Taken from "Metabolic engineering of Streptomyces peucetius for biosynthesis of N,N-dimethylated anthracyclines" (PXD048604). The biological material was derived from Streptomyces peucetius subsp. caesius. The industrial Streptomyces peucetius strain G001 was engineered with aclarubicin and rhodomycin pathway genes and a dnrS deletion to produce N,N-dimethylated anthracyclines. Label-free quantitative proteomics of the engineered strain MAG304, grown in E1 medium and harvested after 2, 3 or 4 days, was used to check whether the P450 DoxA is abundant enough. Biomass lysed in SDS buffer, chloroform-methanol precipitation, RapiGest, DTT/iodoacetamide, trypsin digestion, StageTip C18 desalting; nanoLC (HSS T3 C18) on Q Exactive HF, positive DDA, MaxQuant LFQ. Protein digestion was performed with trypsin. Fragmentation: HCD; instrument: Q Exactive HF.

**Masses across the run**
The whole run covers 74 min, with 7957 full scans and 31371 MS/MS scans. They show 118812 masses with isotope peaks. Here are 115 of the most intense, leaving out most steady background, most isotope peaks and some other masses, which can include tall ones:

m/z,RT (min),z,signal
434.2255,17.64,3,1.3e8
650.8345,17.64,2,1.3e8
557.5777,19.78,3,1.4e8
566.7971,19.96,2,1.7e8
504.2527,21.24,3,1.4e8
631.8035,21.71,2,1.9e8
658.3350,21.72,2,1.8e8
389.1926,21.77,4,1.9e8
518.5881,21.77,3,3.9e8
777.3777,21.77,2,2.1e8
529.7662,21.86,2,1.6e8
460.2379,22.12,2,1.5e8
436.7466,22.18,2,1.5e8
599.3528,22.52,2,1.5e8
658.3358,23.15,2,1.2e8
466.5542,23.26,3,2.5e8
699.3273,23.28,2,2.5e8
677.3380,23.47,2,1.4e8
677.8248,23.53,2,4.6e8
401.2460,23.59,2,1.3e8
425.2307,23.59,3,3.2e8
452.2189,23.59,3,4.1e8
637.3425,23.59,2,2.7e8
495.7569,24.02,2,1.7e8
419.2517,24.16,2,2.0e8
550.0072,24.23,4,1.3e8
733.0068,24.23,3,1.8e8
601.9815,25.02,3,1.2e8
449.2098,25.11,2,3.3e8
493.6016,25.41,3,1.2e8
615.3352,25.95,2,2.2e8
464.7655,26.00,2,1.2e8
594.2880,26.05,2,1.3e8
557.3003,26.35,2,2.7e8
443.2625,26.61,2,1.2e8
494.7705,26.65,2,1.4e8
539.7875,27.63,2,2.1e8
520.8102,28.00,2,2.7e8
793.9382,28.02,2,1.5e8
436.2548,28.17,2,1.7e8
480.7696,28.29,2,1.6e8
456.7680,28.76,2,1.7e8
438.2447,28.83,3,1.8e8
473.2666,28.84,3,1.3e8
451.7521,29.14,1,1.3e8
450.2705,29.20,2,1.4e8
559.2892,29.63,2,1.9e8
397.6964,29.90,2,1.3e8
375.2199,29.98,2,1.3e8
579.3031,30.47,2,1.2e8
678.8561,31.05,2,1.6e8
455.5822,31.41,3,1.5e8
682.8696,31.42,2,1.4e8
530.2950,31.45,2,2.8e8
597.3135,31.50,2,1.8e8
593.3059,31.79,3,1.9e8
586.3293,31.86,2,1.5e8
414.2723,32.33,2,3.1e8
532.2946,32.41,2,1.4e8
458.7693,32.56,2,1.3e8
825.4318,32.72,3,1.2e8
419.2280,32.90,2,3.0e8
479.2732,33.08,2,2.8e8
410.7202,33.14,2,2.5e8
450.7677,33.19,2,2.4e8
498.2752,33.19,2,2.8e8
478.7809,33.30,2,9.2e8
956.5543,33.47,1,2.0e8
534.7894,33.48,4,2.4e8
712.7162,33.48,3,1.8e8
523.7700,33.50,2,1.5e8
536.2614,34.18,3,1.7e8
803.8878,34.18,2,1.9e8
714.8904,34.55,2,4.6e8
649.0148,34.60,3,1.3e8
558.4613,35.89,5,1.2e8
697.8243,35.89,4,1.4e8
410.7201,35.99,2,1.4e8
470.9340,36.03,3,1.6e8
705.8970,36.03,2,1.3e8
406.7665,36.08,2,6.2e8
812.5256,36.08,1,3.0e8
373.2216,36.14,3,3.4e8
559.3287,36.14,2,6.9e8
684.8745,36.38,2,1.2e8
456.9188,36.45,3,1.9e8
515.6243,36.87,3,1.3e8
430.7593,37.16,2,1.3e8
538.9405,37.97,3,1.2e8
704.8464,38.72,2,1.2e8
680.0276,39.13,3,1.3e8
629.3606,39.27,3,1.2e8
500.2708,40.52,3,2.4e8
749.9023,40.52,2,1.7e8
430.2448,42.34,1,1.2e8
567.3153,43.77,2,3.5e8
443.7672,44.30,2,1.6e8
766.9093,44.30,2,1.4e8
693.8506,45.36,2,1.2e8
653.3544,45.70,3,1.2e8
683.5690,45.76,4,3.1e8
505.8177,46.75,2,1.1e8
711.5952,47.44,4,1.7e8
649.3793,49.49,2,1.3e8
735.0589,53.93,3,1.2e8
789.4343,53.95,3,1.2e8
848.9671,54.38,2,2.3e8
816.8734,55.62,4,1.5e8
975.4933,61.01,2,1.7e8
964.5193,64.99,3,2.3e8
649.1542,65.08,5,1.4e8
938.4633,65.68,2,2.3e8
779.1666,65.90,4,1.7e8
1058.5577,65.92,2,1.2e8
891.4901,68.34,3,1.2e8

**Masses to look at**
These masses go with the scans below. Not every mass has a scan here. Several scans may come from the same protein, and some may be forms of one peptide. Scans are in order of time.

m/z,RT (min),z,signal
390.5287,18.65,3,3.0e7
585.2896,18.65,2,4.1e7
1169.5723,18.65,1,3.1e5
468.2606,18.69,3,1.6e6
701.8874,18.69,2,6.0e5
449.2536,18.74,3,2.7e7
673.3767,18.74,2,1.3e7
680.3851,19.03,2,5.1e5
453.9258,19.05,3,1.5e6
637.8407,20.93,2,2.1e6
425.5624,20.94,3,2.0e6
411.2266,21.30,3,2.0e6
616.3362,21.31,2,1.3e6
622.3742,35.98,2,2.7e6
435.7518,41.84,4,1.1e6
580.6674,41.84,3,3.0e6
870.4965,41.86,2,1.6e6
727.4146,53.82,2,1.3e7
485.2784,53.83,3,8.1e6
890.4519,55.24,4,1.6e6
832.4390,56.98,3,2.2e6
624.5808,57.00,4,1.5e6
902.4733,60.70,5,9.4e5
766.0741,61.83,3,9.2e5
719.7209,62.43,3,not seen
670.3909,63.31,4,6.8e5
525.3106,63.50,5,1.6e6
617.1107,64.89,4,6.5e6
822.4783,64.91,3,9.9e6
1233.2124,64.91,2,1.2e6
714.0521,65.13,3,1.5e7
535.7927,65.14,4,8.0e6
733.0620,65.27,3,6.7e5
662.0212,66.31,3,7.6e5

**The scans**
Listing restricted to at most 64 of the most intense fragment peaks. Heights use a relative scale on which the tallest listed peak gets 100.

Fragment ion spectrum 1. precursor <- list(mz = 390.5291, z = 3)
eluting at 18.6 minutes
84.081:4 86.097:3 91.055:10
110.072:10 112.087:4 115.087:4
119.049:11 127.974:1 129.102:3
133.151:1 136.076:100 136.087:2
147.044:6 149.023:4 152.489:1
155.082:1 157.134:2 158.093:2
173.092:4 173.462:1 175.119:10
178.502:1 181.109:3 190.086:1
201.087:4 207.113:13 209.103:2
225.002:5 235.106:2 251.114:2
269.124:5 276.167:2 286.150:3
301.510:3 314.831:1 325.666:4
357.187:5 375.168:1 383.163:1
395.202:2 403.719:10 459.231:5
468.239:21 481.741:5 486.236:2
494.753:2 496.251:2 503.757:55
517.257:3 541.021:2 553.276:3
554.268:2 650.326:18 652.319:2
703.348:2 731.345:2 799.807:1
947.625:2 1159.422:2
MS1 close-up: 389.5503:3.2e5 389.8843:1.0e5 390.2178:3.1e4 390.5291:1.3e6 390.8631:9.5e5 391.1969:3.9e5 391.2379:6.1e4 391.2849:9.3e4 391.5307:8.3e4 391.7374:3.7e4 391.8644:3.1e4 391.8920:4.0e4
Matched peaks: 136.076 immonium Y; 503.757 y9^2; 468.239 y8^2; 650.326 y6; 207.113 a2; 175.119 y1; 403.719 y7^2; 459.231 y8-H2O^2; 357.187 internal-AER; 112.087 immonium R-NH3; 201.087 internal-AE; 173.092 internal-AE-CO; 325.666 y6^2; 553.276 y5; 286.150 internal-ER; 395.202 y7-NH3^2; 158.093 y1-NH3; 496.251 y4; 731.345 b7; 235.106 b2; 494.753 y9-H2O^2; 276.167 y2; 703.348 a7; 375.168 internal-PGGY; 155.082 internal-PG
Rank 1: YAERPGGYTR
Chance of being right: 99%
Alternative assignments: -
Protein: Large ribosomal subunit protein bL17 (rplQ, A0ABY6IA28)

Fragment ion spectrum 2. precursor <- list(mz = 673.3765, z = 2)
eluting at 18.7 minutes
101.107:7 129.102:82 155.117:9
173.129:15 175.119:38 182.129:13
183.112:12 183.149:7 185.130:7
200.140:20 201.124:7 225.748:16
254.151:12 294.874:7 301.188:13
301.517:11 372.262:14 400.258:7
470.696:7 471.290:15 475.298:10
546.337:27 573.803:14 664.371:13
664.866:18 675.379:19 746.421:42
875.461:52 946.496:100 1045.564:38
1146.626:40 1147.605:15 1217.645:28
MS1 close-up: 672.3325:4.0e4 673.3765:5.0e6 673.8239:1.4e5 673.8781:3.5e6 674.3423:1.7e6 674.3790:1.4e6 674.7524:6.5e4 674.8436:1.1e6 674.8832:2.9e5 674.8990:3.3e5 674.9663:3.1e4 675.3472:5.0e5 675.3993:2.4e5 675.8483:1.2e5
Matched peaks: 946.496 y9; 875.461 y8; 746.421 y7; 1045.564 y10; 175.119 y1; 1217.645 y12; 546.337 y5; 200.140 b2; 675.379 y6; 664.866 parent-NH3^2; 173.129 internal-TV-CO; 471.290 b5; 372.262 a4; 301.188 b3; 664.371 parent-H2O^2; 182.129 b2-H2O; 183.112 b2-NH3; 475.298 y4; 400.258 b4; 201.124 internal-TV; 101.107 a1
Rank 1: KATVAEAEAATKR
Chance of being right: 99%
Alternative assignments: -
Protein: Large ribosomal subunit protein bL17 (rplQ, A0ABY6IA28)

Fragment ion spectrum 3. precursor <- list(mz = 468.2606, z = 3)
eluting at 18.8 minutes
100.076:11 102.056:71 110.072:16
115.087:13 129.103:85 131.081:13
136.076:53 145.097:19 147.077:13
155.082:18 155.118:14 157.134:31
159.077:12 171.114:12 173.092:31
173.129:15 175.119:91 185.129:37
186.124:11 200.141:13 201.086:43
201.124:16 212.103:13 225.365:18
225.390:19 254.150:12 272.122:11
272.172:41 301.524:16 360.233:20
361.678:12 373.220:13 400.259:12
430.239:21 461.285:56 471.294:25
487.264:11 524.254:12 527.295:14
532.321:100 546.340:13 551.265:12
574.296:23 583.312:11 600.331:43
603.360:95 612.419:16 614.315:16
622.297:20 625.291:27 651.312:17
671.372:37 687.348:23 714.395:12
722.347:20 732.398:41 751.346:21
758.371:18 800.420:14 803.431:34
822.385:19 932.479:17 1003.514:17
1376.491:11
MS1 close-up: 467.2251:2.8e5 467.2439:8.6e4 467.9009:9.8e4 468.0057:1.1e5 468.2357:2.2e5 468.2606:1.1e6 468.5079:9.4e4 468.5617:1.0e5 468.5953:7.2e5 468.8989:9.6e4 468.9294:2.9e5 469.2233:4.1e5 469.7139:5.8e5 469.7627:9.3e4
Compared with scan 2, this peptide measures about 57.02 Da heavier. Recurring here: scan 2's b2, b4, b5 and y1. Shifted by that mass: scan 2's y4 to 532.321, y5 to 603.360, y6 to 732.398, y7 to 803.431, y8 to 932.479.
Matched peaks: 532.321 y4; 603.360 y5; 175.119 y1; 102.056 immonium E; 461.285 y3; 600.331 b6; 732.398 y6; 671.372 b7; 803.431 y7; 471.294 b5; 360.233 y2; 1003.514 y9; 932.479 y8; 800.420 b8; 200.141 b2; 714.395 y6-H2O; 400.259 b4; 583.312 b6-NH3; 272.122 internal-AEA
Rank 1: KATVAEAEAATK[Carbamidomethyl]R
Chance of being right: 90%
Alternative assignments: -
Protein: Large ribosomal subunit protein bL17 (rplQ, A0ABY6IA28)

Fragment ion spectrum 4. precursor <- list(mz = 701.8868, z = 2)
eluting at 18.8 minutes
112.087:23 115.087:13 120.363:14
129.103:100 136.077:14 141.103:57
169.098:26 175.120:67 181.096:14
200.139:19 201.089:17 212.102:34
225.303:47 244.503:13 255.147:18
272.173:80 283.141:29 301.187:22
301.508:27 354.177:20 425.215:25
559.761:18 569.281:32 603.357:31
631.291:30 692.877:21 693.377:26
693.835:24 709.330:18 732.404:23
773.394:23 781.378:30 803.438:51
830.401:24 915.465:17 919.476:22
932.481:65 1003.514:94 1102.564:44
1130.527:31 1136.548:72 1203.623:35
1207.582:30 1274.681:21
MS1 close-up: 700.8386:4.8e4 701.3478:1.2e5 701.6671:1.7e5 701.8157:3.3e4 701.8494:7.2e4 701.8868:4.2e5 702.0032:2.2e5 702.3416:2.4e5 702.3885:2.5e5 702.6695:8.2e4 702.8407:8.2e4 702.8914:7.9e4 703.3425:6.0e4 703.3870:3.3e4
The same neutral mass as scan 3, at another charge and at about the same time. Recurring here: that scan's b2, y1, y5, y6, y7, y8 and y9.
Matched peaks: 1003.514 y9; 175.120 y1; 932.481 y8; 803.438 y7; 1102.564 y10; 1203.623 y11; 603.357 y5; 693.377 parent-NH3^2; 732.404 y6; 112.087 immonium R-NH3; 301.187 b3; 692.877 parent-H2O^2; 1274.681 y12; 200.139 b2; 915.465 y8-NH3
Rank 1: KATVAEAEAATK[Carbamidomethyl]R
Chance of being right: 70%
Alternative assignments: -
Protein: Large ribosomal subunit protein bL17 (rplQ, A0ABY6IA28), if the peptide is right

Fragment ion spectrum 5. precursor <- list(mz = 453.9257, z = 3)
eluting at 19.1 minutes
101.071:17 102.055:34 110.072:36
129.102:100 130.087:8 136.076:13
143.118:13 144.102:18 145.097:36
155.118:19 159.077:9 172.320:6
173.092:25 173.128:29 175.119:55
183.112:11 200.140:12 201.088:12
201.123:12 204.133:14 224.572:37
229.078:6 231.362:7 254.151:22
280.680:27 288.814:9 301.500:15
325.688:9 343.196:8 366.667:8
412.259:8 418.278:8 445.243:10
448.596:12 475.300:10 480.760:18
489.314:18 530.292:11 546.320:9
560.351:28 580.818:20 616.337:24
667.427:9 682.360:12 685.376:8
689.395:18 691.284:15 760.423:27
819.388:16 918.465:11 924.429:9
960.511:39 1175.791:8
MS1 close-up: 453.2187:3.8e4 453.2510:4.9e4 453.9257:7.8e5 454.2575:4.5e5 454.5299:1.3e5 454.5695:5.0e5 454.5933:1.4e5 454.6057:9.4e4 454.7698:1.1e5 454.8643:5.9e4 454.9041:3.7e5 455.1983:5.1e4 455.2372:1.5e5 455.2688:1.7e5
Compared with scan 2, this peptide measures about 14.02 Da heavier. The peaks in common include scan 2's b2 and y1. Shifted by that mass: that scan's y4 to 489.314, y5 to 560.351, y6 to 689.395, y9 to 960.511.
Matched peaks: 175.119 y1; 960.511 y9; 102.055 immonium E; 560.351 y5; 280.680 y5^2; 616.337 y12^2; 580.818 y11^2; 489.314 y4; 689.395 y6; 480.760 y9^2; 200.140 b2; 183.112 b2-NH3; 530.292 y10^2; 445.243 y8^2; 343.196 internal-ATVA; 418.278 y3
Rank 1: KATVAEAEAATK[Methyl]R
Chance of being right: 90%
Alternative assignments: -
Protein: Large ribosomal subunit protein bL17 (rplQ, A0ABY6IA28)

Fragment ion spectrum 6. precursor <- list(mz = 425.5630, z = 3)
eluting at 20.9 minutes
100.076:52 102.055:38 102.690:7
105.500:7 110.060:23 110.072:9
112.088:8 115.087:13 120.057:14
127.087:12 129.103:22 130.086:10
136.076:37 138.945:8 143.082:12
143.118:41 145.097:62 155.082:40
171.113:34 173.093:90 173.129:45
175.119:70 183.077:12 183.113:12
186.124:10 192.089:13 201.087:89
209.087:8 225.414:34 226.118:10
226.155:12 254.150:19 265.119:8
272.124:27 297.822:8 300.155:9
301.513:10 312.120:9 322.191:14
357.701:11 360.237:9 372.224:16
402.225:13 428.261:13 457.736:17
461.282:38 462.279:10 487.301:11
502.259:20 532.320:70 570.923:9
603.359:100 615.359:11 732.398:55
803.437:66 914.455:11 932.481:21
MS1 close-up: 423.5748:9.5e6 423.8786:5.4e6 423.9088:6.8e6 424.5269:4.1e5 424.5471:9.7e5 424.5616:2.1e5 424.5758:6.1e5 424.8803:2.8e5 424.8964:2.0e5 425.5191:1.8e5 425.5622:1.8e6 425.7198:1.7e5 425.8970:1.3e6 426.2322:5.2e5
Against scan 3, this peptide measures about 128.09 Da lighter. Recurring here: that scan's y1, y2, y3, y4, y5, y6, y7 and y8.
Matched peaks: 603.359 y5; 173.093 b2; 201.087 internal-AE; 175.119 y1; 532.320 y4; 803.437 y7; 145.097 a2; 732.398 y6; 143.118 internal-VA-CO; 155.082 b2-H2O; 461.282 y3; 102.055 immonium E; 171.113 internal-VA; 272.124 internal-AEA; 932.481 y8; 502.259 y9^2; 254.150 b3-H2O; 457.736 y8-H2O^2; 402.225 y7^2; 115.087 internal-AA-CO; 143.082 internal-AA; 183.077 internal-AE-H2O; 914.455 y8-H2O; 357.701 y6-H2O^2; 300.155 internal-VAE; 360.237 y2; 112.088 immonium R-NH3
Rank 1: ATVAEAEAATK[Carbamidomethyl]R
Chance of being right: 90%
Alternative assignments: -
Protein: Large ribosomal subunit protein bL17 (rplQ, A0ABY6IA28)

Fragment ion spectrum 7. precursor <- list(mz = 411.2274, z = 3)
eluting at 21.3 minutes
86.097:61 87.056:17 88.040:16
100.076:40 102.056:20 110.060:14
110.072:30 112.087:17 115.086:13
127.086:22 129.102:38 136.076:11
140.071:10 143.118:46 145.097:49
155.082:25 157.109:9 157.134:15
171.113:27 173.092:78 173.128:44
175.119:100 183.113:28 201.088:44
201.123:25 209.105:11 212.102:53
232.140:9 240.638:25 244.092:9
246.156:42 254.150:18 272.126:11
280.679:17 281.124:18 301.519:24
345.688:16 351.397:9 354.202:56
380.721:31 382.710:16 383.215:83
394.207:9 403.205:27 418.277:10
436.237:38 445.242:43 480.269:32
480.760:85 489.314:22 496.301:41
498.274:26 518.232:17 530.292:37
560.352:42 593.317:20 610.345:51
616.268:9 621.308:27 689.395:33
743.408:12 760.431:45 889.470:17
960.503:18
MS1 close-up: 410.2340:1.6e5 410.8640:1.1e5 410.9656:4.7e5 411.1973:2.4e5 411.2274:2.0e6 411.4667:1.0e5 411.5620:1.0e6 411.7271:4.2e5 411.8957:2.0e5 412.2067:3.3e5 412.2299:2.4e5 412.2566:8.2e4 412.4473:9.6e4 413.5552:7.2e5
Compared with scan 6, the neutral mass is about 43.01 Da lighter. Shared peaks include that scan's b2 and y1. Shifted by that mass: scan 6's y3 to 418.277, y4 to 489.314, y5 to 560.352, y6 to 689.395, y7 to 760.431.
Matched peaks: 175.119 y1; 480.760 y9^2; 173.092 b2; 145.097 a2; 760.431 y7; 445.242 y8^2; 560.352 y5; 436.237 y8-H2O^2; 530.292 y10^2; 689.395 y6; 380.721 y7^2; 155.082 b2-H2O; 489.314 y4; 102.056 immonium E; 254.150 b3-H2O; 960.503 y9; 112.087 immonium R-NH3; 280.679 y5^2; 889.470 y8; 743.408 y7-NH3; 272.126 internal-AEA; 418.277 y3; 157.109 y1-H2O
Rank 1: ATVAEAEAATK[Methyl]R
Chance of being right: 90%
Alternative assignments: -
Protein: Large ribosomal subunit protein bL17 (rplQ, A0ABY6IA28)

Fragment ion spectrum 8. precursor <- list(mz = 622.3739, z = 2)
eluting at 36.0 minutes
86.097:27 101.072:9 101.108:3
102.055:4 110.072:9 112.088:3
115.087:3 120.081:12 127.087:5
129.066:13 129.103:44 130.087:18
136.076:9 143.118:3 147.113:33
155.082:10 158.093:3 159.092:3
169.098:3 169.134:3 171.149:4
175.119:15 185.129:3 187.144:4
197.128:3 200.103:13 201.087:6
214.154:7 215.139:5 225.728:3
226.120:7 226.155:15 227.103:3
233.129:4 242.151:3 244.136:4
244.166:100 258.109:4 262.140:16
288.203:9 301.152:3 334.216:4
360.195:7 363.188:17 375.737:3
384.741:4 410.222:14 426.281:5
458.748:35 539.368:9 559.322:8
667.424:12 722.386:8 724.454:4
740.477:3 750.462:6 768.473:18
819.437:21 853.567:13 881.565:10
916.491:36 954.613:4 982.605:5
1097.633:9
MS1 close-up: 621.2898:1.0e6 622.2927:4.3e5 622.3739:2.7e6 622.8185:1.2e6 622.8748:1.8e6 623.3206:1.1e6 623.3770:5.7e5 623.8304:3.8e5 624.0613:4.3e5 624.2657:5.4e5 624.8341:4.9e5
Matched peaks: 129.103 y1-H2O; 147.113 y1; 86.097 immonium L/I; 768.473 b6; 130.087 y1-NH3; 363.188 y3; 262.140 y2; 853.567 a7; 667.424 b5; 881.565 b7; 1097.633 b9; 101.072 immonium Q; 539.368 b4; 750.462 b6-H2O; 982.605 b8; 426.281 b3; 334.216 b5^2; 384.741 b6^2; 954.613 a8; 101.108 immonium K; 375.737 b6-H2O^2; 112.088 immonium R-NH3; 740.477 a6
Rank 1: [Carbamidomethyl]-RLVLQTITDK
Chance of being right: 35%
Alternative assignments: -
Protein: Large ribosomal subunit protein bL17 (rplQ, A0ABY6IA28), if the peptide is right

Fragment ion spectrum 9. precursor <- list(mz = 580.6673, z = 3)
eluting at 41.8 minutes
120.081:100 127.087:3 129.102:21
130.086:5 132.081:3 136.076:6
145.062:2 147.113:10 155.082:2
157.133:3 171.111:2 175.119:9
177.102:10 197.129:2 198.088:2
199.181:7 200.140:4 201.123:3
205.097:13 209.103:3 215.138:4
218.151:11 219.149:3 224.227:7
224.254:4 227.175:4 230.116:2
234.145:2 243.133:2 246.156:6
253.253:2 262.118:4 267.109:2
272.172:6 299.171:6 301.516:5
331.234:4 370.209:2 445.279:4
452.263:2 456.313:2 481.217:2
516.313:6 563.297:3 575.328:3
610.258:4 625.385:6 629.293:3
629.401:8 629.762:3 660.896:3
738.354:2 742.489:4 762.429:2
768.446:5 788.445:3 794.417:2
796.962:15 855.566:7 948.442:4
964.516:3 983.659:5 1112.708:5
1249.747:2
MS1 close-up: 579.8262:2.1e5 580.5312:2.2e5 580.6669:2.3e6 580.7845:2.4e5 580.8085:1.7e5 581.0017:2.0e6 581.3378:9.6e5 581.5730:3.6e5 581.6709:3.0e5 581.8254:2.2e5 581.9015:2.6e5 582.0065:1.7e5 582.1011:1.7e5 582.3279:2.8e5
Matched peaks: 120.081 immonium F; 129.102 y1-H2O; 796.962 y16^2; 205.097 b2; 218.151 y2; 147.113 y1; 177.102 a2; 629.401 y6; 199.181 internal-LL-CO; 855.566 y8; 299.171 internal-LAN; 516.313 y5; 625.385 y11^2; 1112.708 y10; 768.446 y15^2; 130.086 y1-NH3; 983.659 y9; 200.140 y2-H2O; 445.279 y4; 262.118 b3; 227.175 internal-LL; 742.489 y7; 331.234 y3; 660.896 y12^2; 788.445 b16-H2O^2; 201.123 y2-NH3; 209.103 internal-AH; 267.109 internal-HE; 1249.747 y11; 370.209 internal-ANLA; 145.062 internal-GS
Rank 1: FGGSAAHEKLLLANLAK
Chance of being right: 99%
Alternative assignments: -
Protein: Large ribosomal subunit protein bL17 (rplQ, A0ABY6IA28)

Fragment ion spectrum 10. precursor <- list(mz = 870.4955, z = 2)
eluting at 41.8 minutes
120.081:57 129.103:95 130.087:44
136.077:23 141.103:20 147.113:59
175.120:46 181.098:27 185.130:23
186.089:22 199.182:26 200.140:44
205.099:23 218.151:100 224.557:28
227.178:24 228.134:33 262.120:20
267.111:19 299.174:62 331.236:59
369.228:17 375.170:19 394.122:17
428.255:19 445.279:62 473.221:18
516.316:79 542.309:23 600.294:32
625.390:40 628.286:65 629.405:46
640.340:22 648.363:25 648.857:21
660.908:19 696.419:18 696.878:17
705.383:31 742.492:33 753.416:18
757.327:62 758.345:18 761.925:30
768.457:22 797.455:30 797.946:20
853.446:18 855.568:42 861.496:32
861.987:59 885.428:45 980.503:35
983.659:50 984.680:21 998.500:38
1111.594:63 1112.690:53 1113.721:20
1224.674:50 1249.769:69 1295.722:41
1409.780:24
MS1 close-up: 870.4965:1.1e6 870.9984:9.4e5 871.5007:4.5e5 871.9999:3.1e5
Same neutral mass as scan 9, in a different charge state and at about the same time. Shared peaks include that scan's y7, y8, y9, y10, y11, y11^2, y12^2 and y15^2.
Matched peaks: 218.151 y2; 129.103 y1-H2O; 516.316 y5; 1249.769 y11; 628.286 b7; 1111.594 b11; 299.174 internal-LAN; 445.279 y4; 757.327 b8; 147.113 y1; 861.987 parent-NH3^2; 331.236 y3; 120.081 immonium F; 1112.690 y10; 983.659 y9; 1224.674 b12; 629.405 y6; 885.428 b9; 130.087 y1-NH3; 200.140 y2-H2O; 855.568 y8; 1295.722 b13; 625.390 y11^2; 998.500 b10; 980.503 b10-H2O; 742.492 y7; 228.134 internal-NL; 600.294 a7; 861.496 parent-H2O^2; 705.383 b14^2; 761.925 b15^2; 797.455 b16^2; 199.182 internal-LL-CO; 648.363 b13^2; 1409.780 b14; 227.178 internal-LL; 205.099 b2; 185.130 internal-LA; 186.089 internal-AN; 768.457 y15^2; 262.120 b3; 428.255 y4-NH3; 660.908 y12^2; 267.111 internal-HE; 473.221 b6-H2O; 753.416 b15-NH3^2; 696.419 y13^2; 696.878 b14-NH3^2
Rank 1: FGGSAAHEKLLLANLAK
Chance of being right: 98%
Alternative assignments: -
Protein: Large ribosomal subunit protein bL17 (rplQ, A0ABY6IA28)

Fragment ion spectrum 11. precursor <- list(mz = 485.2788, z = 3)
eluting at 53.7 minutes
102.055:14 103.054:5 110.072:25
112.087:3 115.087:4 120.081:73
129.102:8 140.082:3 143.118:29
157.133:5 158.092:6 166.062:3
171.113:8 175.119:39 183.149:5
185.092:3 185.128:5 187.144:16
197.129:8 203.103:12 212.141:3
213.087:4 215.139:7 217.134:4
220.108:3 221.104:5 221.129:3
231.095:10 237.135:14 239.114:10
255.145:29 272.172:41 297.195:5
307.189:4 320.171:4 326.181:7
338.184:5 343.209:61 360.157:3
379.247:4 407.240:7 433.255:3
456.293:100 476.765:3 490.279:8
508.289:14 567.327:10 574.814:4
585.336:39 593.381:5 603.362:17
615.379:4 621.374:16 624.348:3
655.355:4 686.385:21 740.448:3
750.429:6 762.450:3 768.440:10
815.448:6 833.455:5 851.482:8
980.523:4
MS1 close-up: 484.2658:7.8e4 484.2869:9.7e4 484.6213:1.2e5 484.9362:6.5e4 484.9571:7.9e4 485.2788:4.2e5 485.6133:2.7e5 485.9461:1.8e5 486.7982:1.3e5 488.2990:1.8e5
Matched peaks: 456.293 y4; 120.081 immonium F; 343.209 y3; 272.172 y2; 585.336 y5; 175.119 y1; 143.118 a2; 255.145 y2-NH3; 110.072 immonium H; 686.385 y6; 603.362 b6-H2O; 187.144 internal-TL-CO; 621.374 b6; 237.135 internal-VH; 102.055 immonium E; 508.289 b5; 239.114 internal-HT; 567.327 y5-H2O; 768.440 b7; 490.279 b5-H2O; 171.113 b2; 851.482 b8-H2O; 197.129 internal-TL-H2O; 215.139 internal-TL; 407.240 b4; 326.181 y3-NH3; 158.092 y1-NH3; 815.448 y7-H2O; 750.429 b7-H2O; 157.133 internal-IA-CO; 593.381 a6; 338.184 internal-VHT; 185.128 internal-IA; 221.104 internal-HT-H2O; 833.455 y7; 320.171 internal-VHT-H2O; 379.247 a4; 980.523 b9-H2O; 740.448 a7; 112.087 immonium R-NH3
Rank 1: GIVHTLFTEIAPR
Chance of being right: 99%
Alternative assignments: -
Protein: Large ribosomal subunit protein bL17 (rplQ, A0ABY6IA28)

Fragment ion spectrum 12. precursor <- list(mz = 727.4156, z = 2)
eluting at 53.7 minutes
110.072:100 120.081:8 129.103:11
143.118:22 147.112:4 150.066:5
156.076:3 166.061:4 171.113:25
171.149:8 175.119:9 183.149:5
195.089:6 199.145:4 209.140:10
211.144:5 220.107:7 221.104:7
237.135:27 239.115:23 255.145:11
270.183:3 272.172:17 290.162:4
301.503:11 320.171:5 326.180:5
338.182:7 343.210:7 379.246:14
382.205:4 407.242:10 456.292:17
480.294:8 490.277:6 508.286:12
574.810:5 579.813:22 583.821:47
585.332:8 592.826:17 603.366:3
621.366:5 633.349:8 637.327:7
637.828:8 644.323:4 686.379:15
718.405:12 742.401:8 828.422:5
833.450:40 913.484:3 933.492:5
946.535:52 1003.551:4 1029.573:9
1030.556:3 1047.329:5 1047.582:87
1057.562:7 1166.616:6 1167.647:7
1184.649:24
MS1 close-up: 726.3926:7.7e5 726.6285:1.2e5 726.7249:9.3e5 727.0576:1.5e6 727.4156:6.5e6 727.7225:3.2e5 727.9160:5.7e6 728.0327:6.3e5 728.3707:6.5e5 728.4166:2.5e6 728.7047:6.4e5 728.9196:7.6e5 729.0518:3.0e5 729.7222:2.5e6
The same neutral mass as scan 11, in a different charge state and at about the same time. The peaks in common include that scan's b6, y1, y2, y3, y4, y5, y6 and y7.
Matched peaks: 110.072 immonium H; 1047.582 y9; 946.535 y8; 583.821 y10-H2O^2; 833.450 y7; 237.135 internal-VH; 171.113 b2; 1184.649 y10; 239.115 internal-HT; 143.118 a2; 456.292 y4; 272.172 y2; 592.826 y10^2; 686.379 y6; 379.246 a4; 508.286 b5; 718.405 parent-H2O^2; 255.145 y2-NH3; 407.242 b4; 209.140 internal-VH-CO; 1029.573 y9-H2O; 175.119 y1; 120.081 immonium F; 585.332 y5; 480.294 a5; 633.349 y11-H2O^2; 221.104 internal-HT-H2O; 338.182 internal-VHT; 343.210 y3; 1166.616 y10-H2O; 490.277 b5-H2O; 320.171 internal-VHT-H2O; 621.366 b6; 326.180 y3-NH3; 603.366 b6-H2O; 1030.556 y9-NH3; 270.183 b3
Rank 1: GIVHTLFTEIAPR
Chance of being right: 99%
Alternative assignments: -
Protein: Large ribosomal subunit protein bL17 (rplQ, A0ABY6IA28)

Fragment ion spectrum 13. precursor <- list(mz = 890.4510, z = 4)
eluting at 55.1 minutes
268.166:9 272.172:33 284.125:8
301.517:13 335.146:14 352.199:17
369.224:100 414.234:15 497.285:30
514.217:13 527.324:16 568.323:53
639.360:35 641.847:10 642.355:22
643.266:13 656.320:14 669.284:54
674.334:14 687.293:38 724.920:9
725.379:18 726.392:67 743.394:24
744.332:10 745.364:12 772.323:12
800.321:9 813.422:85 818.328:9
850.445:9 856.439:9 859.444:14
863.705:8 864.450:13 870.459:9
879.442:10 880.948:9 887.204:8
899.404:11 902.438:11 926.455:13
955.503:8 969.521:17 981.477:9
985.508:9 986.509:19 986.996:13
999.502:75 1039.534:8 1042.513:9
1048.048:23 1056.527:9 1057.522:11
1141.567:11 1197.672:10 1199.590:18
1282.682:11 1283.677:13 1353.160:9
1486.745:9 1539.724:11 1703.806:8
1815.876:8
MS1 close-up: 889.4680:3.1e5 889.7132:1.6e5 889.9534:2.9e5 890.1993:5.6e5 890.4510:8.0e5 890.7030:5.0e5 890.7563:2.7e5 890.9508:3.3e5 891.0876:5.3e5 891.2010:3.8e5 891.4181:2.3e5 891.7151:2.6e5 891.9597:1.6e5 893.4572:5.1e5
Matched peaks: 369.224 y3; 813.422 y8; 999.502 y9; 726.392 y7; 568.323 y5; 639.360 y6; 272.172 y2; 497.285 y4; 743.394 b7; 642.355 b6; 725.379 b7-H2O; 352.199 y3-NH3; 527.324 b5; 414.234 b4; 1141.567 b24^2; 1486.745 y13-NH3; 268.166 b3-H2O
Rank 1: ALTQLDTPAGSVSGATARPDGSVEYLWSSAAQPPR at M+2
Chance of being right: 90%
Alternative assignments: -

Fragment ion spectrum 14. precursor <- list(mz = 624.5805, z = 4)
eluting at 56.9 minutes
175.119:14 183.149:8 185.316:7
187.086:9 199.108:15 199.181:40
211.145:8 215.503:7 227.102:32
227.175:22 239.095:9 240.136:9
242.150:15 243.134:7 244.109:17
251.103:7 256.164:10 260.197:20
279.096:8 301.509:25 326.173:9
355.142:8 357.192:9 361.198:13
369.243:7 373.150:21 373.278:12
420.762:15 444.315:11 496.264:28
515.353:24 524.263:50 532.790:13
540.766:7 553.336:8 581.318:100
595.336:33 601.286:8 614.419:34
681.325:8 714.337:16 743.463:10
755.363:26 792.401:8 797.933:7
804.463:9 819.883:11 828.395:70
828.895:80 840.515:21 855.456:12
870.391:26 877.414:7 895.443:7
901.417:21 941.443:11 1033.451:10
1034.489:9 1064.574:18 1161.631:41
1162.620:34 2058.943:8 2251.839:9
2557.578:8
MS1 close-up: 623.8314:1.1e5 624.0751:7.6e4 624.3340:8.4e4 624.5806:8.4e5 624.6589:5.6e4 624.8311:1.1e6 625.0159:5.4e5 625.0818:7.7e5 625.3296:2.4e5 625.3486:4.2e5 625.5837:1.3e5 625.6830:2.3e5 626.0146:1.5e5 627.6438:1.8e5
Matched peaks: 828.895 b14^2 iso1; 828.395 b14^2; 524.263 b4; 614.419 y6; 496.264 a4; 515.353 y5; 901.417 b7; 840.515 y8; 260.197 y2; 714.337 b12^2; 242.150 internal-VAA; 420.762 y8^2; 361.198 b3; 855.456 y16^2; 373.278 y3; 444.315 y4; 941.443 b16^2; 819.883 b14-NH3^2; 256.164 internal-AAL; 743.463 y7; 601.286 b10^2; 797.933 y15^2
Rank 1: RGFYVYDSGRPELDPEVAALLK
Chance of being right: 99%
Alternative assignments: -

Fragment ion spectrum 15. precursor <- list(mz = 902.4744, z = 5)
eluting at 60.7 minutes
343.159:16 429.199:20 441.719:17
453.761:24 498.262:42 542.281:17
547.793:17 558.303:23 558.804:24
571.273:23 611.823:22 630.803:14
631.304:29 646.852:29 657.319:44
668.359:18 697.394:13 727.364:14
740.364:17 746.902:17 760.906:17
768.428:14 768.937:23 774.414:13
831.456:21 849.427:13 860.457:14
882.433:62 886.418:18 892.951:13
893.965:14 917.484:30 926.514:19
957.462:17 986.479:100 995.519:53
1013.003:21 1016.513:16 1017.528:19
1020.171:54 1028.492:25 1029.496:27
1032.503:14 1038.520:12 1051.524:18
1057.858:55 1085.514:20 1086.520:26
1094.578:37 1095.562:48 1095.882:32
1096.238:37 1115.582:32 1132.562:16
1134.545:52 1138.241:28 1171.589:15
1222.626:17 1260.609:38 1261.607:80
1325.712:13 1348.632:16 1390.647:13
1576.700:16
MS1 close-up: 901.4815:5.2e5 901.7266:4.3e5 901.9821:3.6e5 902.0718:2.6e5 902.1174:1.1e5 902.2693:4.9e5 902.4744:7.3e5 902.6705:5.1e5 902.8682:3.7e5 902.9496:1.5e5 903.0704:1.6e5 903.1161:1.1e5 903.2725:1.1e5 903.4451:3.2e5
Matched peaks: 986.479 y25^3; 882.433 b8; 1057.858 y27^3; 1020.171 y26^3; 995.519 b9; 1095.562 y28^3; 657.319 b6; 498.262 b9^2; 1094.578 b10; 646.852 y11^2; 1138.241 y29^3; 453.761 y7^2; 611.823 b11^2; 1013.003 y17^2; 429.199 internal-ADEL; 668.359 b12^2; 441.719 b8^2; 1222.626 b11; 547.793 b10^2; 760.906 y13^2; 860.457 b23^3
Rank 1: KPQSSEPQLVQLLTPEGERVQHPEYDIDLSADELRGLYR at M+2
Chance of being right: 85%
Alternative assignments: -

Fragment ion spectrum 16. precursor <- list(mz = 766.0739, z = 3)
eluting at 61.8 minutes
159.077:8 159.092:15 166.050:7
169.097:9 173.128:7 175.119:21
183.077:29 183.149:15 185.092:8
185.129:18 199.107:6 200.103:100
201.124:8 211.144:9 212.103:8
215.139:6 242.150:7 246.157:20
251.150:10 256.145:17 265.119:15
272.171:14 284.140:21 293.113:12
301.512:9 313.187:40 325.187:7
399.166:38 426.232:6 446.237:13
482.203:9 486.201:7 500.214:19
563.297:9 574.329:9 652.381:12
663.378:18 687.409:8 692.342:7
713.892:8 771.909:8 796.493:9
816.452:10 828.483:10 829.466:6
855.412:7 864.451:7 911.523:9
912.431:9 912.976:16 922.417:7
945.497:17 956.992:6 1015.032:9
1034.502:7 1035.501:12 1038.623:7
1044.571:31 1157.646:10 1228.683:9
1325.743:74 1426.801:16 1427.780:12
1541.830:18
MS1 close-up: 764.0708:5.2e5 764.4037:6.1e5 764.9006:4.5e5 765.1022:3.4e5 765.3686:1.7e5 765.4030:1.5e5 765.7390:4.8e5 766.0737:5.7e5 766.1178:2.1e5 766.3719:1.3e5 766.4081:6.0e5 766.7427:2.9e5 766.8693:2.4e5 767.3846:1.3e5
Matched peaks: 200.103 b2; 1325.743 y12; 313.187 b3; 399.166 internal-PWD; 1044.571 y9; 183.077 b2-NH3; 175.119 y1; 284.140 internal-PW; 246.157 y2; 500.214 internal-PWDT; 185.129 internal-LA; 663.378 y12^2; 1541.830 y14; 256.145 internal-PW-CO; 945.497 y8; 912.976 y16^2; 1426.801 y13; 159.092 immonium W; 446.237 y4; 1157.646 y10; 816.452 y7; 1228.683 y11; 574.329 y5; 169.097 internal-PA; 687.409 y6; 159.077 internal-AS; 185.092 internal-SP; 713.892 y13^2; 486.201 internal-SPWD; 864.451 y15^2; 242.150 internal-QL; 199.107 internal-TP
Rank 1: AQLASPWDTPAIVEELKAEAR at M+1
Chance of being right: 99%
Alternative assignments: -
Protein: Acyl-CoA dehydrogenase family protein (OGH68_07165, A0ABY6I697)

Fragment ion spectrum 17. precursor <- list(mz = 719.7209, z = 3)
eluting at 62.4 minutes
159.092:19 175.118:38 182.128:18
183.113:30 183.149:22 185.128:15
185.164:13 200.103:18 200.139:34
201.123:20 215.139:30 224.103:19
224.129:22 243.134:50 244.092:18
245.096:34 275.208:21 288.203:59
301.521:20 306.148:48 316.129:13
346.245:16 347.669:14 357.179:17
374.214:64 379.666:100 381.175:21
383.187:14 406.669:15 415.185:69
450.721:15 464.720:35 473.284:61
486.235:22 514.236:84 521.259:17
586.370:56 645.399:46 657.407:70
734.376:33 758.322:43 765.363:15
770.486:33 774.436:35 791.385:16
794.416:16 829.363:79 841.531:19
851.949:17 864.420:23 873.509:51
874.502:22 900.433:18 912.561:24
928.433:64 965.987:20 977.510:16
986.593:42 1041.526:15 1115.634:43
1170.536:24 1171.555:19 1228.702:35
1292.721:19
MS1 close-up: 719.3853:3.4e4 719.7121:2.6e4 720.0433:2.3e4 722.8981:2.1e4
Matched peaks: 379.666 b7^2; 514.236 b5; 829.363 b8; 415.185 b8^2; 928.433 b9; 873.509 y8; 243.134 internal-IE; 306.148 b6^2; 645.399 y6; 758.322 b7; 1115.634 y10; 986.593 y9; 774.436 y7; 464.720 b9^2; 1228.702 y11; 245.096 internal-PM[Oxidation]; 200.139 internal-AK; 215.139 internal-IE-CO; 275.208 y2; 900.433 a9; 521.259 b10^2; 346.245 y3; 406.669 b8-NH3^2; 765.363 b8-CH4SO; 1041.526 b10; 185.128 internal-IA
Rank 1: RGDNAPM[Oxidation]AVIELVEGEIAKK at M+1
Chance of being right: 99%
Alternative assignments: -
Protein: Large ribosomal subunit protein bL17 (rplQ, A0ABY6IA28)

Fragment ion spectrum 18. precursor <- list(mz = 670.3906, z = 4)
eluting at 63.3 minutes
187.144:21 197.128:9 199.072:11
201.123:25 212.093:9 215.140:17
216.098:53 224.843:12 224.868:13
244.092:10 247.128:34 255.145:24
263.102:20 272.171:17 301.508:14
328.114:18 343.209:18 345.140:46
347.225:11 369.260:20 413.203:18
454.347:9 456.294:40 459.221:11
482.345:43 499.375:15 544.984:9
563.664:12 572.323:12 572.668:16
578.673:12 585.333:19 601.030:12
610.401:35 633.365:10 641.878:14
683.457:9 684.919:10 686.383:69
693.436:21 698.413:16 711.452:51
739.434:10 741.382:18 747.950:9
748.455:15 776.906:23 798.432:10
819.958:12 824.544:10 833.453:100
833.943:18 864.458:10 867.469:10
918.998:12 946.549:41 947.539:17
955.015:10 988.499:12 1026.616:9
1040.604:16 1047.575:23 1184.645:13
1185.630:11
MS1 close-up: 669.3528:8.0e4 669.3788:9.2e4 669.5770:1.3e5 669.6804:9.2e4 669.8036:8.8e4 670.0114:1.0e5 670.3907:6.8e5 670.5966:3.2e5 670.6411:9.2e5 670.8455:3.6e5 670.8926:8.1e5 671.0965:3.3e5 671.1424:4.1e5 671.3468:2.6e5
Relative to scan 12, the neutral mass is about 1224.72 Da heavier. Shared peaks include that scan's y3, y4, y5, y6, y7, y8, y9 and y10.
Matched peaks: 833.453 y7; 686.383 y6; 711.452 b6; 482.345 b4; 946.549 y8; 456.294 y4; 610.401 b5; 255.145 y2-NH3; 1047.575 y9; 187.144 internal-TI-CO; 693.436 b6-H2O; 369.260 b3; 585.333 y5; 343.209 y3; 215.140 internal-TI; 272.171 y2; 1040.604 b9; 698.413 b12^2; 748.455 b13^2 iso1; 641.878 b11^2; 1184.645 y10; 819.958 y14^2; 918.998 y16-H2O^2; 459.221 internal-TDK[Carbamidomethyl]G; 347.225 b6-H2O^2; 633.365 b11-NH3^2; 739.434 b13-NH3^2; 824.544 b7; 747.950 b13^2; 197.128 internal-TI-H2O; 683.457 a6; 454.347 a4
Rank 1: RLVLQTITDK[Carbamidomethyl]GIVHTLFTEIAPR
Chance of being right: 70%
Alternative assignments: -
Protein: Large ribosomal subunit protein bL17 (rplQ, A0ABY6IA28), if the peptide is right

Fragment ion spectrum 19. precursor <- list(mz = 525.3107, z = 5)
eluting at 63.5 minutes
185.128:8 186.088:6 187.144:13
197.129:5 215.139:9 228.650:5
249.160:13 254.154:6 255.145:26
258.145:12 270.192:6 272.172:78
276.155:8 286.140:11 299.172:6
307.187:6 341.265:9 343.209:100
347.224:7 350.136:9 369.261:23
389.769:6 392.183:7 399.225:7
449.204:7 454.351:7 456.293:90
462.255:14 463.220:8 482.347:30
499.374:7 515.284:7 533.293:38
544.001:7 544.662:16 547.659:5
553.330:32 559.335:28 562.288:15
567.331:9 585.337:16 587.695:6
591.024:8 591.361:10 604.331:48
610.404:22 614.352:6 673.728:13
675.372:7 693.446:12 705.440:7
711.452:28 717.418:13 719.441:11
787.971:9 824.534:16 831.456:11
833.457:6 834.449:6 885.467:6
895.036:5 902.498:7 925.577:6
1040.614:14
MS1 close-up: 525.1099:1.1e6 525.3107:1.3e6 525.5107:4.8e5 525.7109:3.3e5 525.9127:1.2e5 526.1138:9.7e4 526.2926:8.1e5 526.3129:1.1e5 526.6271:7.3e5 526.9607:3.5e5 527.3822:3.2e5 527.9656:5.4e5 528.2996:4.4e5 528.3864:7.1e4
Matched peaks: 343.209 y3; 456.293 y4; 272.172 y2; 482.347 b4; 711.452 b6; 559.335 b15^3; 255.145 y2-NH3; 369.261 b3; 610.404 b5; 585.337 y5; 824.534 b7; 1040.614 b9; 187.144 internal-TI-CO; 693.446 b6-H2O; 719.441 b13^2; 215.139 internal-TI; 567.331 y5-H2O; 787.971 b14^2; 341.265 a3; 185.128 internal-IA; 454.351 a4; 347.224 b6-H2O^2; 515.284 y9-H2O^2; 270.192 b2; 925.577 b8; 833.457 y7; 197.129 internal-TI-H2O; 228.650 y4^2; 895.036 b16^2
Rank 1: RLVLQTITDKGIVHTLFTEIAPR at M+1
Chance of being right: 99%
Alternative assignments: -
Protein: Large ribosomal subunit protein bL17 (rplQ, A0ABY6IA28)

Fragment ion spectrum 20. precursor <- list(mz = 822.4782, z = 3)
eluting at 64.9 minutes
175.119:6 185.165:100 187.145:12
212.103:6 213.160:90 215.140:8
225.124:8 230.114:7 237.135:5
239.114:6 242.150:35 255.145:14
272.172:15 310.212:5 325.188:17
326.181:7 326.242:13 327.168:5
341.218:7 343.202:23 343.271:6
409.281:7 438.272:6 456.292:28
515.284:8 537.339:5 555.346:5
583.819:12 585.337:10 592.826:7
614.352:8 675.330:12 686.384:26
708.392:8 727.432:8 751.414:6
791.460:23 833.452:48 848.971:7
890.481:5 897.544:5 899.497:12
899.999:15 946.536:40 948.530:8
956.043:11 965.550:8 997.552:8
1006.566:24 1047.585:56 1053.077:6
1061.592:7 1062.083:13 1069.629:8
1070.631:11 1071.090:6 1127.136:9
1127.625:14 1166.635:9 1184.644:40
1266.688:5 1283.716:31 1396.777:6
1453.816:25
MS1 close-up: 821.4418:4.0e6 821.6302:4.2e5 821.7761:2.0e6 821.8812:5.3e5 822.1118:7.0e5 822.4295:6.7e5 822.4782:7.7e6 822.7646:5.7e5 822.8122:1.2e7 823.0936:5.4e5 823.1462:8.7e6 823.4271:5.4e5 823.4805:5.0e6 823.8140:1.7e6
Against scan 12, the neutral mass is about 1011.60 Da heavier. Shared peaks include that scan's y4, y5, y6, y7, y8, y9, y10 and y10^2.
Matched peaks: 185.165 a2; 213.160 b2; 1047.585 y9; 833.452 y7; 1184.644 y10; 946.536 y8; 242.150 internal-LQ; 1283.716 y11; 456.292 y4; 686.384 y6; 1453.816 y13; 1006.566 y18^2; 791.460 y14^2; 899.999 y16^2 iso1; 272.172 y2; 255.145 y2-NH3; 326.242 b3; 1062.083 y19-NH3^2; 899.497 y16^2; 583.819 y10-H2O^2; 187.145 internal-TI-CO; 1070.631 b10 iso1; 956.043 y17^2; 585.337 y5; 1127.136 y20^2; 1166.635 y10-H2O; 215.140 internal-TI; 1069.629 b10; 997.552 y18-H2O^2; 326.181 y3-NH3; 592.826 y10^2; 1061.592 y19-H2O^2; 848.971 y15^2; 230.114 internal-QT; 341.218 internal-VLQ; 175.119 y1; 212.103 internal-QT-H2O; 239.114 internal-HT; 555.346 b5; 537.339 b5-H2O; 1266.688 y11-NH3; 237.135 internal-VH
Rank 1: LVLQTITDKGIVHTLFTEIAPR
Chance of being right: 99%
Alternative assignments: -
Protein: Large ribosomal subunit protein bL17 (rplQ, A0ABY6IA28)

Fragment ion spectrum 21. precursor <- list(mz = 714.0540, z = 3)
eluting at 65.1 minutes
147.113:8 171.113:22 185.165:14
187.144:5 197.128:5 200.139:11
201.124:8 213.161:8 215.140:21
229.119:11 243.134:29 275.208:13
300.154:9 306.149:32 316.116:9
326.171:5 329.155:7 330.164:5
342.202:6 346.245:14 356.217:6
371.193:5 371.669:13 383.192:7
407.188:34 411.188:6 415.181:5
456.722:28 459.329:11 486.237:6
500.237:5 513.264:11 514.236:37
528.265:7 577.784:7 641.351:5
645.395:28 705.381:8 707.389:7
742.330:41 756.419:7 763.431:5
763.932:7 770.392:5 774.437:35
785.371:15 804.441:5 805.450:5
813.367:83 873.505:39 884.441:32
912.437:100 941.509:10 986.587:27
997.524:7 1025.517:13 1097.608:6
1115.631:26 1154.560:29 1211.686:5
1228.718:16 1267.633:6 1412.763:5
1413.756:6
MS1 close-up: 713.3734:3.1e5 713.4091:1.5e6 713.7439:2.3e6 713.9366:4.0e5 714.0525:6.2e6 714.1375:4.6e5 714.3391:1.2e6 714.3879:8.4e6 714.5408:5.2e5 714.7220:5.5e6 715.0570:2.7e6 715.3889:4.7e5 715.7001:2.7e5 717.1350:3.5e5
Matched peaks: 912.437 b9; 813.367 b8; 742.330 b7; 873.505 y8; 514.236 b5; 774.437 y7; 407.188 b8^2; 306.149 b6^2; 884.441 a9; 243.134 internal-IE; 1154.560 b11; 645.395 y6; 456.722 b9^2; 986.587 y9; 1115.631 y10; 171.113 internal-AV; 215.140 internal-IE-CO; 1228.718 y11; 785.371 a8; 346.245 y3; 185.165 internal-VI-CO; 275.208 y2; 371.669 b7^2; 1025.517 b10; 459.329 y4; 229.119 internal-VE; 200.139 internal-AK; 513.264 b10^2; 316.116 internal-EGE; 300.154 internal-GEI; 213.161 internal-VI; 147.113 y1; 201.124 internal-VE-CO; 756.419 y7-H2O; 329.155 b3; 997.524 b19^2; 577.784 b11^2; 342.202 internal-VIE; 356.217 internal-IEL; 1211.686 y11-NH3; 805.450 y15-NH3^2; 371.193 internal-GEIA; 415.181 internal-VEGE
Rank 1: RGDNAPMAVIELVEGEIAKK
Chance of being right: 99%
Alternative assignments: -
Protein: Large ribosomal subunit protein bL17 (rplQ, A0ABY6IA28)

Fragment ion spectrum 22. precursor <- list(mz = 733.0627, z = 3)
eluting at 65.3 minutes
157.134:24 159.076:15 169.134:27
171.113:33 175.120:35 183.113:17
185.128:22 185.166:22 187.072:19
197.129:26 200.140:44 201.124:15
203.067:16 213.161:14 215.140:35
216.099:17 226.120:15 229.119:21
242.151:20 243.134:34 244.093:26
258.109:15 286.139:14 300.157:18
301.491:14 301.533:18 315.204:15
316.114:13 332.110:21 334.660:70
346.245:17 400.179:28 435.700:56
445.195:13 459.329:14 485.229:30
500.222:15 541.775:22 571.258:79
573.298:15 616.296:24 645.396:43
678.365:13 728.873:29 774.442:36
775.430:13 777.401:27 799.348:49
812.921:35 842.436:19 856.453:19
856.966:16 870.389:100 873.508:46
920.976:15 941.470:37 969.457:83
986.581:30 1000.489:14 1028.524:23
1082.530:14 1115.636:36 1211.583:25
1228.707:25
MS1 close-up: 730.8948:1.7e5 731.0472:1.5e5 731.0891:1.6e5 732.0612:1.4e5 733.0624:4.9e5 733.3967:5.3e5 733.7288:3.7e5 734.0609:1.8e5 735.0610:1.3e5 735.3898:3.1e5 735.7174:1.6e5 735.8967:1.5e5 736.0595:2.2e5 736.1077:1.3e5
Against scan 21, the neutral mass is about 57.03 Da heavier. Shared peaks include that scan's y3, y4, y6, y7, y8, y9, y10 and y11. Moved by the same mass, divided by the ion's charge: that scan's b5 to 571.258, b6^2 to 334.660, b7 to 799.348, b7^2 to 400.179, b8 to 870.389.
Matched peaks: 870.389 b8; 969.457 b9; 571.258 b5; 334.660 b6^2; 435.700 b8^2; 799.348 b7; 873.508 y8; 200.140 internal-AK; 645.396 y6; 774.442 y7; 1115.636 y10; 215.140 internal-IE-CO; 243.134 internal-IE; 171.113 internal-AV; 485.229 b9^2; 986.581 y9; 400.179 b7^2; 1228.707 y11; 1211.583 b11; 157.134 internal-IA-CO; 541.775 b10^2; 185.128 internal-IA; 185.166 internal-VI-CO; 229.119 internal-VE; 187.072 internal-EG; 300.157 internal-GEI; 346.245 y3; 159.076 internal-EG-CO; 201.124 internal-VE-CO; 500.222 b4; 1082.530 b10; 459.329 y4; 286.139 internal-VEG; 213.161 internal-VI; 316.114 internal-EGE
Rank 1: [Carbamidomethyl]-RGDNAPMAVIELVEGEIAKK
Chance of being right: 60%
Alternative assignments: RGD[Carbamidomethyl]NAPMAVIELVEGEIAKK, 5%
These differ only in where the modification sits.
Protein: Large ribosomal subunit protein bL17 (rplQ, A0ABY6IA28), if the peptide is right

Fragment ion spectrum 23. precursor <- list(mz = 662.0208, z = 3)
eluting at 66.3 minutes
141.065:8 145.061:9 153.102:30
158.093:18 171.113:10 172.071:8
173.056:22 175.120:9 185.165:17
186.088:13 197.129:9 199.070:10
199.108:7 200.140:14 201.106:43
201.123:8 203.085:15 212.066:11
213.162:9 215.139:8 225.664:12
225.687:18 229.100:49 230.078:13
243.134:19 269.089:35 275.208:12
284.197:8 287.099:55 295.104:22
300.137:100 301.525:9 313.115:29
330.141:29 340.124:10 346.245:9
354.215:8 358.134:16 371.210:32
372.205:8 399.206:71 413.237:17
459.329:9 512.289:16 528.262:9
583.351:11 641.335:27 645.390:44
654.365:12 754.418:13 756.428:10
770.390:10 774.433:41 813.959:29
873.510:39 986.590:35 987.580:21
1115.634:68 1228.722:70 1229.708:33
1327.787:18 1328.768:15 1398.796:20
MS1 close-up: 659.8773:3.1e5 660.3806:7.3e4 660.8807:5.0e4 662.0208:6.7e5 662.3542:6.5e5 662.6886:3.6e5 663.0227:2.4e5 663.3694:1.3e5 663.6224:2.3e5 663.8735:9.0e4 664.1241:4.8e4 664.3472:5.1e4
Relative to scan 21, the neutral mass is about 156.10 Da lighter. Shared peaks include scan 21's y3, y4, y6, y7, y8, y9, y10 and y11. Shifted by that mass: that scan's b3 to 173.056 (b2 here), b5 to 358.134 (b4 here).
Matched peaks: 300.137 internal-APM; 399.206 internal-PMAV; 1228.722 y11; 1115.634 y10; 287.099 b3; 645.390 y6; 774.433 y7; 873.510 y8; 269.089 b3-H2O; 986.590 y9; 330.141 a4; 813.959 y15^2; 641.335 internal-PMAVIE; 173.056 b2; 1327.787 y12; 413.237 internal-AVIE; 358.134 b4; 512.289 internal-PMAVI; 275.208 y2; 340.124 b4-H2O; 756.428 y7-H2O; 459.329 y4; 346.245 y3; 145.061 a2; 284.197 internal-AVI
Rank 1: GDNAPMAVIELVEGEIAKK
Chance of being right: 99%
Alternative assignments: -
Protein: Large ribosomal subunit protein bL17 (rplQ, A0ABY6IA28)

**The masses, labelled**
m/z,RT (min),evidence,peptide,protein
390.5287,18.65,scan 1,YAERPGGYTR,rplQ
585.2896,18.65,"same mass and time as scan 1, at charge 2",YAERPGGYTR,rplQ
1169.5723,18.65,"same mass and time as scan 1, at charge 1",YAERPGGYTR,rplQ
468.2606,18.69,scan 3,KATVAEAEAATK[Carbamidomethyl]R,rplQ
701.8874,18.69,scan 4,KATVAEAEAATK[Carbamidomethyl]R (uncertain),"rplQ, if the peptide is right"
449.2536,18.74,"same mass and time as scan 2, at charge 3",KATVAEAEAATKR,rplQ
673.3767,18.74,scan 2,KATVAEAEAATKR,rplQ
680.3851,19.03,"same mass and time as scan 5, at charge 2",KATVAEAEAATK[Methyl]R,rplQ
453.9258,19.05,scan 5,KATVAEAEAATK[Methyl]R,rplQ
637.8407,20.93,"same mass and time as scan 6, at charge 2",ATVAEAEAATK[Carbamidomethyl]R,rplQ
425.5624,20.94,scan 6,ATVAEAEAATK[Carbamidomethyl]R,rplQ
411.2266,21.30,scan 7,ATVAEAEAATK[Methyl]R,rplQ
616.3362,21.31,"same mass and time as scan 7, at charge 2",ATVAEAEAATK[Methyl]R,rplQ
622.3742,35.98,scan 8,[Carbamidomethyl]-RLVLQTITDK (only a guess),"rplQ, if the peptide is right"
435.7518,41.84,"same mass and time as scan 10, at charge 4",FGGSAAHEKLLLANLAK,rplQ
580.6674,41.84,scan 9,FGGSAAHEKLLLANLAK,rplQ
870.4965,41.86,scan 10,FGGSAAHEKLLLANLAK,rplQ
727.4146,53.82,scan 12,GIVHTLFTEIAPR,rplQ
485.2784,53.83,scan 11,GIVHTLFTEIAPR,rplQ
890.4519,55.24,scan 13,ALTQLDTPAGSVSGATARPDGSVEYLWSSAAQPPR at M+2,-
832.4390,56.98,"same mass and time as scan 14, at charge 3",RGFYVYDSGRPELDPEVAALLK,-
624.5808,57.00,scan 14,RGFYVYDSGRPELDPEVAALLK,-
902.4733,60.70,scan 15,KPQSSEPQLVQLLTPEGERVQHPEYDIDLSADELRGLYR at M+2,-
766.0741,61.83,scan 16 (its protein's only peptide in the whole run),AQLASPWDTPAIVEELKAEAR at M+1,Acyl-CoA dehydrogenase family protein (A0ABY6I697) (rests on one peptide)
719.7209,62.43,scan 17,RGDNAPM[Oxidation]AVIELVEGEIAKK at M+1,rplQ
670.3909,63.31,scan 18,RLVLQTITDK[Carbamidomethyl]GIVHTLFTEIAPR (uncertain),"rplQ, if the peptide is right"
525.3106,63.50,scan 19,RLVLQTITDKGIVHTLFTEIAPR at M+1,rplQ
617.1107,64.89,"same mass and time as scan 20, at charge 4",LVLQTITDKGIVHTLFTEIAPR,rplQ
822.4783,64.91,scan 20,LVLQTITDKGIVHTLFTEIAPR,rplQ
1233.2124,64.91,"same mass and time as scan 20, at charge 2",LVLQTITDKGIVHTLFTEIAPR,rplQ
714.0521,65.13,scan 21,RGDNAPMAVIELVEGEIAKK,rplQ
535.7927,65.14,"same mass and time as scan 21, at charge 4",RGDNAPMAVIELVEGEIAKK,rplQ
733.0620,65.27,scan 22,[Carbamidomethyl]-RGDNAPMAVIELVEGEIAKK (uncertain),"rplQ, if the peptide is right"
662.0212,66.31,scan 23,GDNAPMAVIELVEGEIAKK,rplQ

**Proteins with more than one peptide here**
- Scans 1, 2, 3, 5, 6, 7, 9, 10, 11, 12, 17, 19, 20, 21 and 23: 9 peptides of Large ribosomal subunit protein bL17 (rplQ, A0ABY6IA28). These scans cover residues 10-26, 64-96 and 104-135 of its 174 residues. Scans 4, 8, 18 and 22 may belong here too.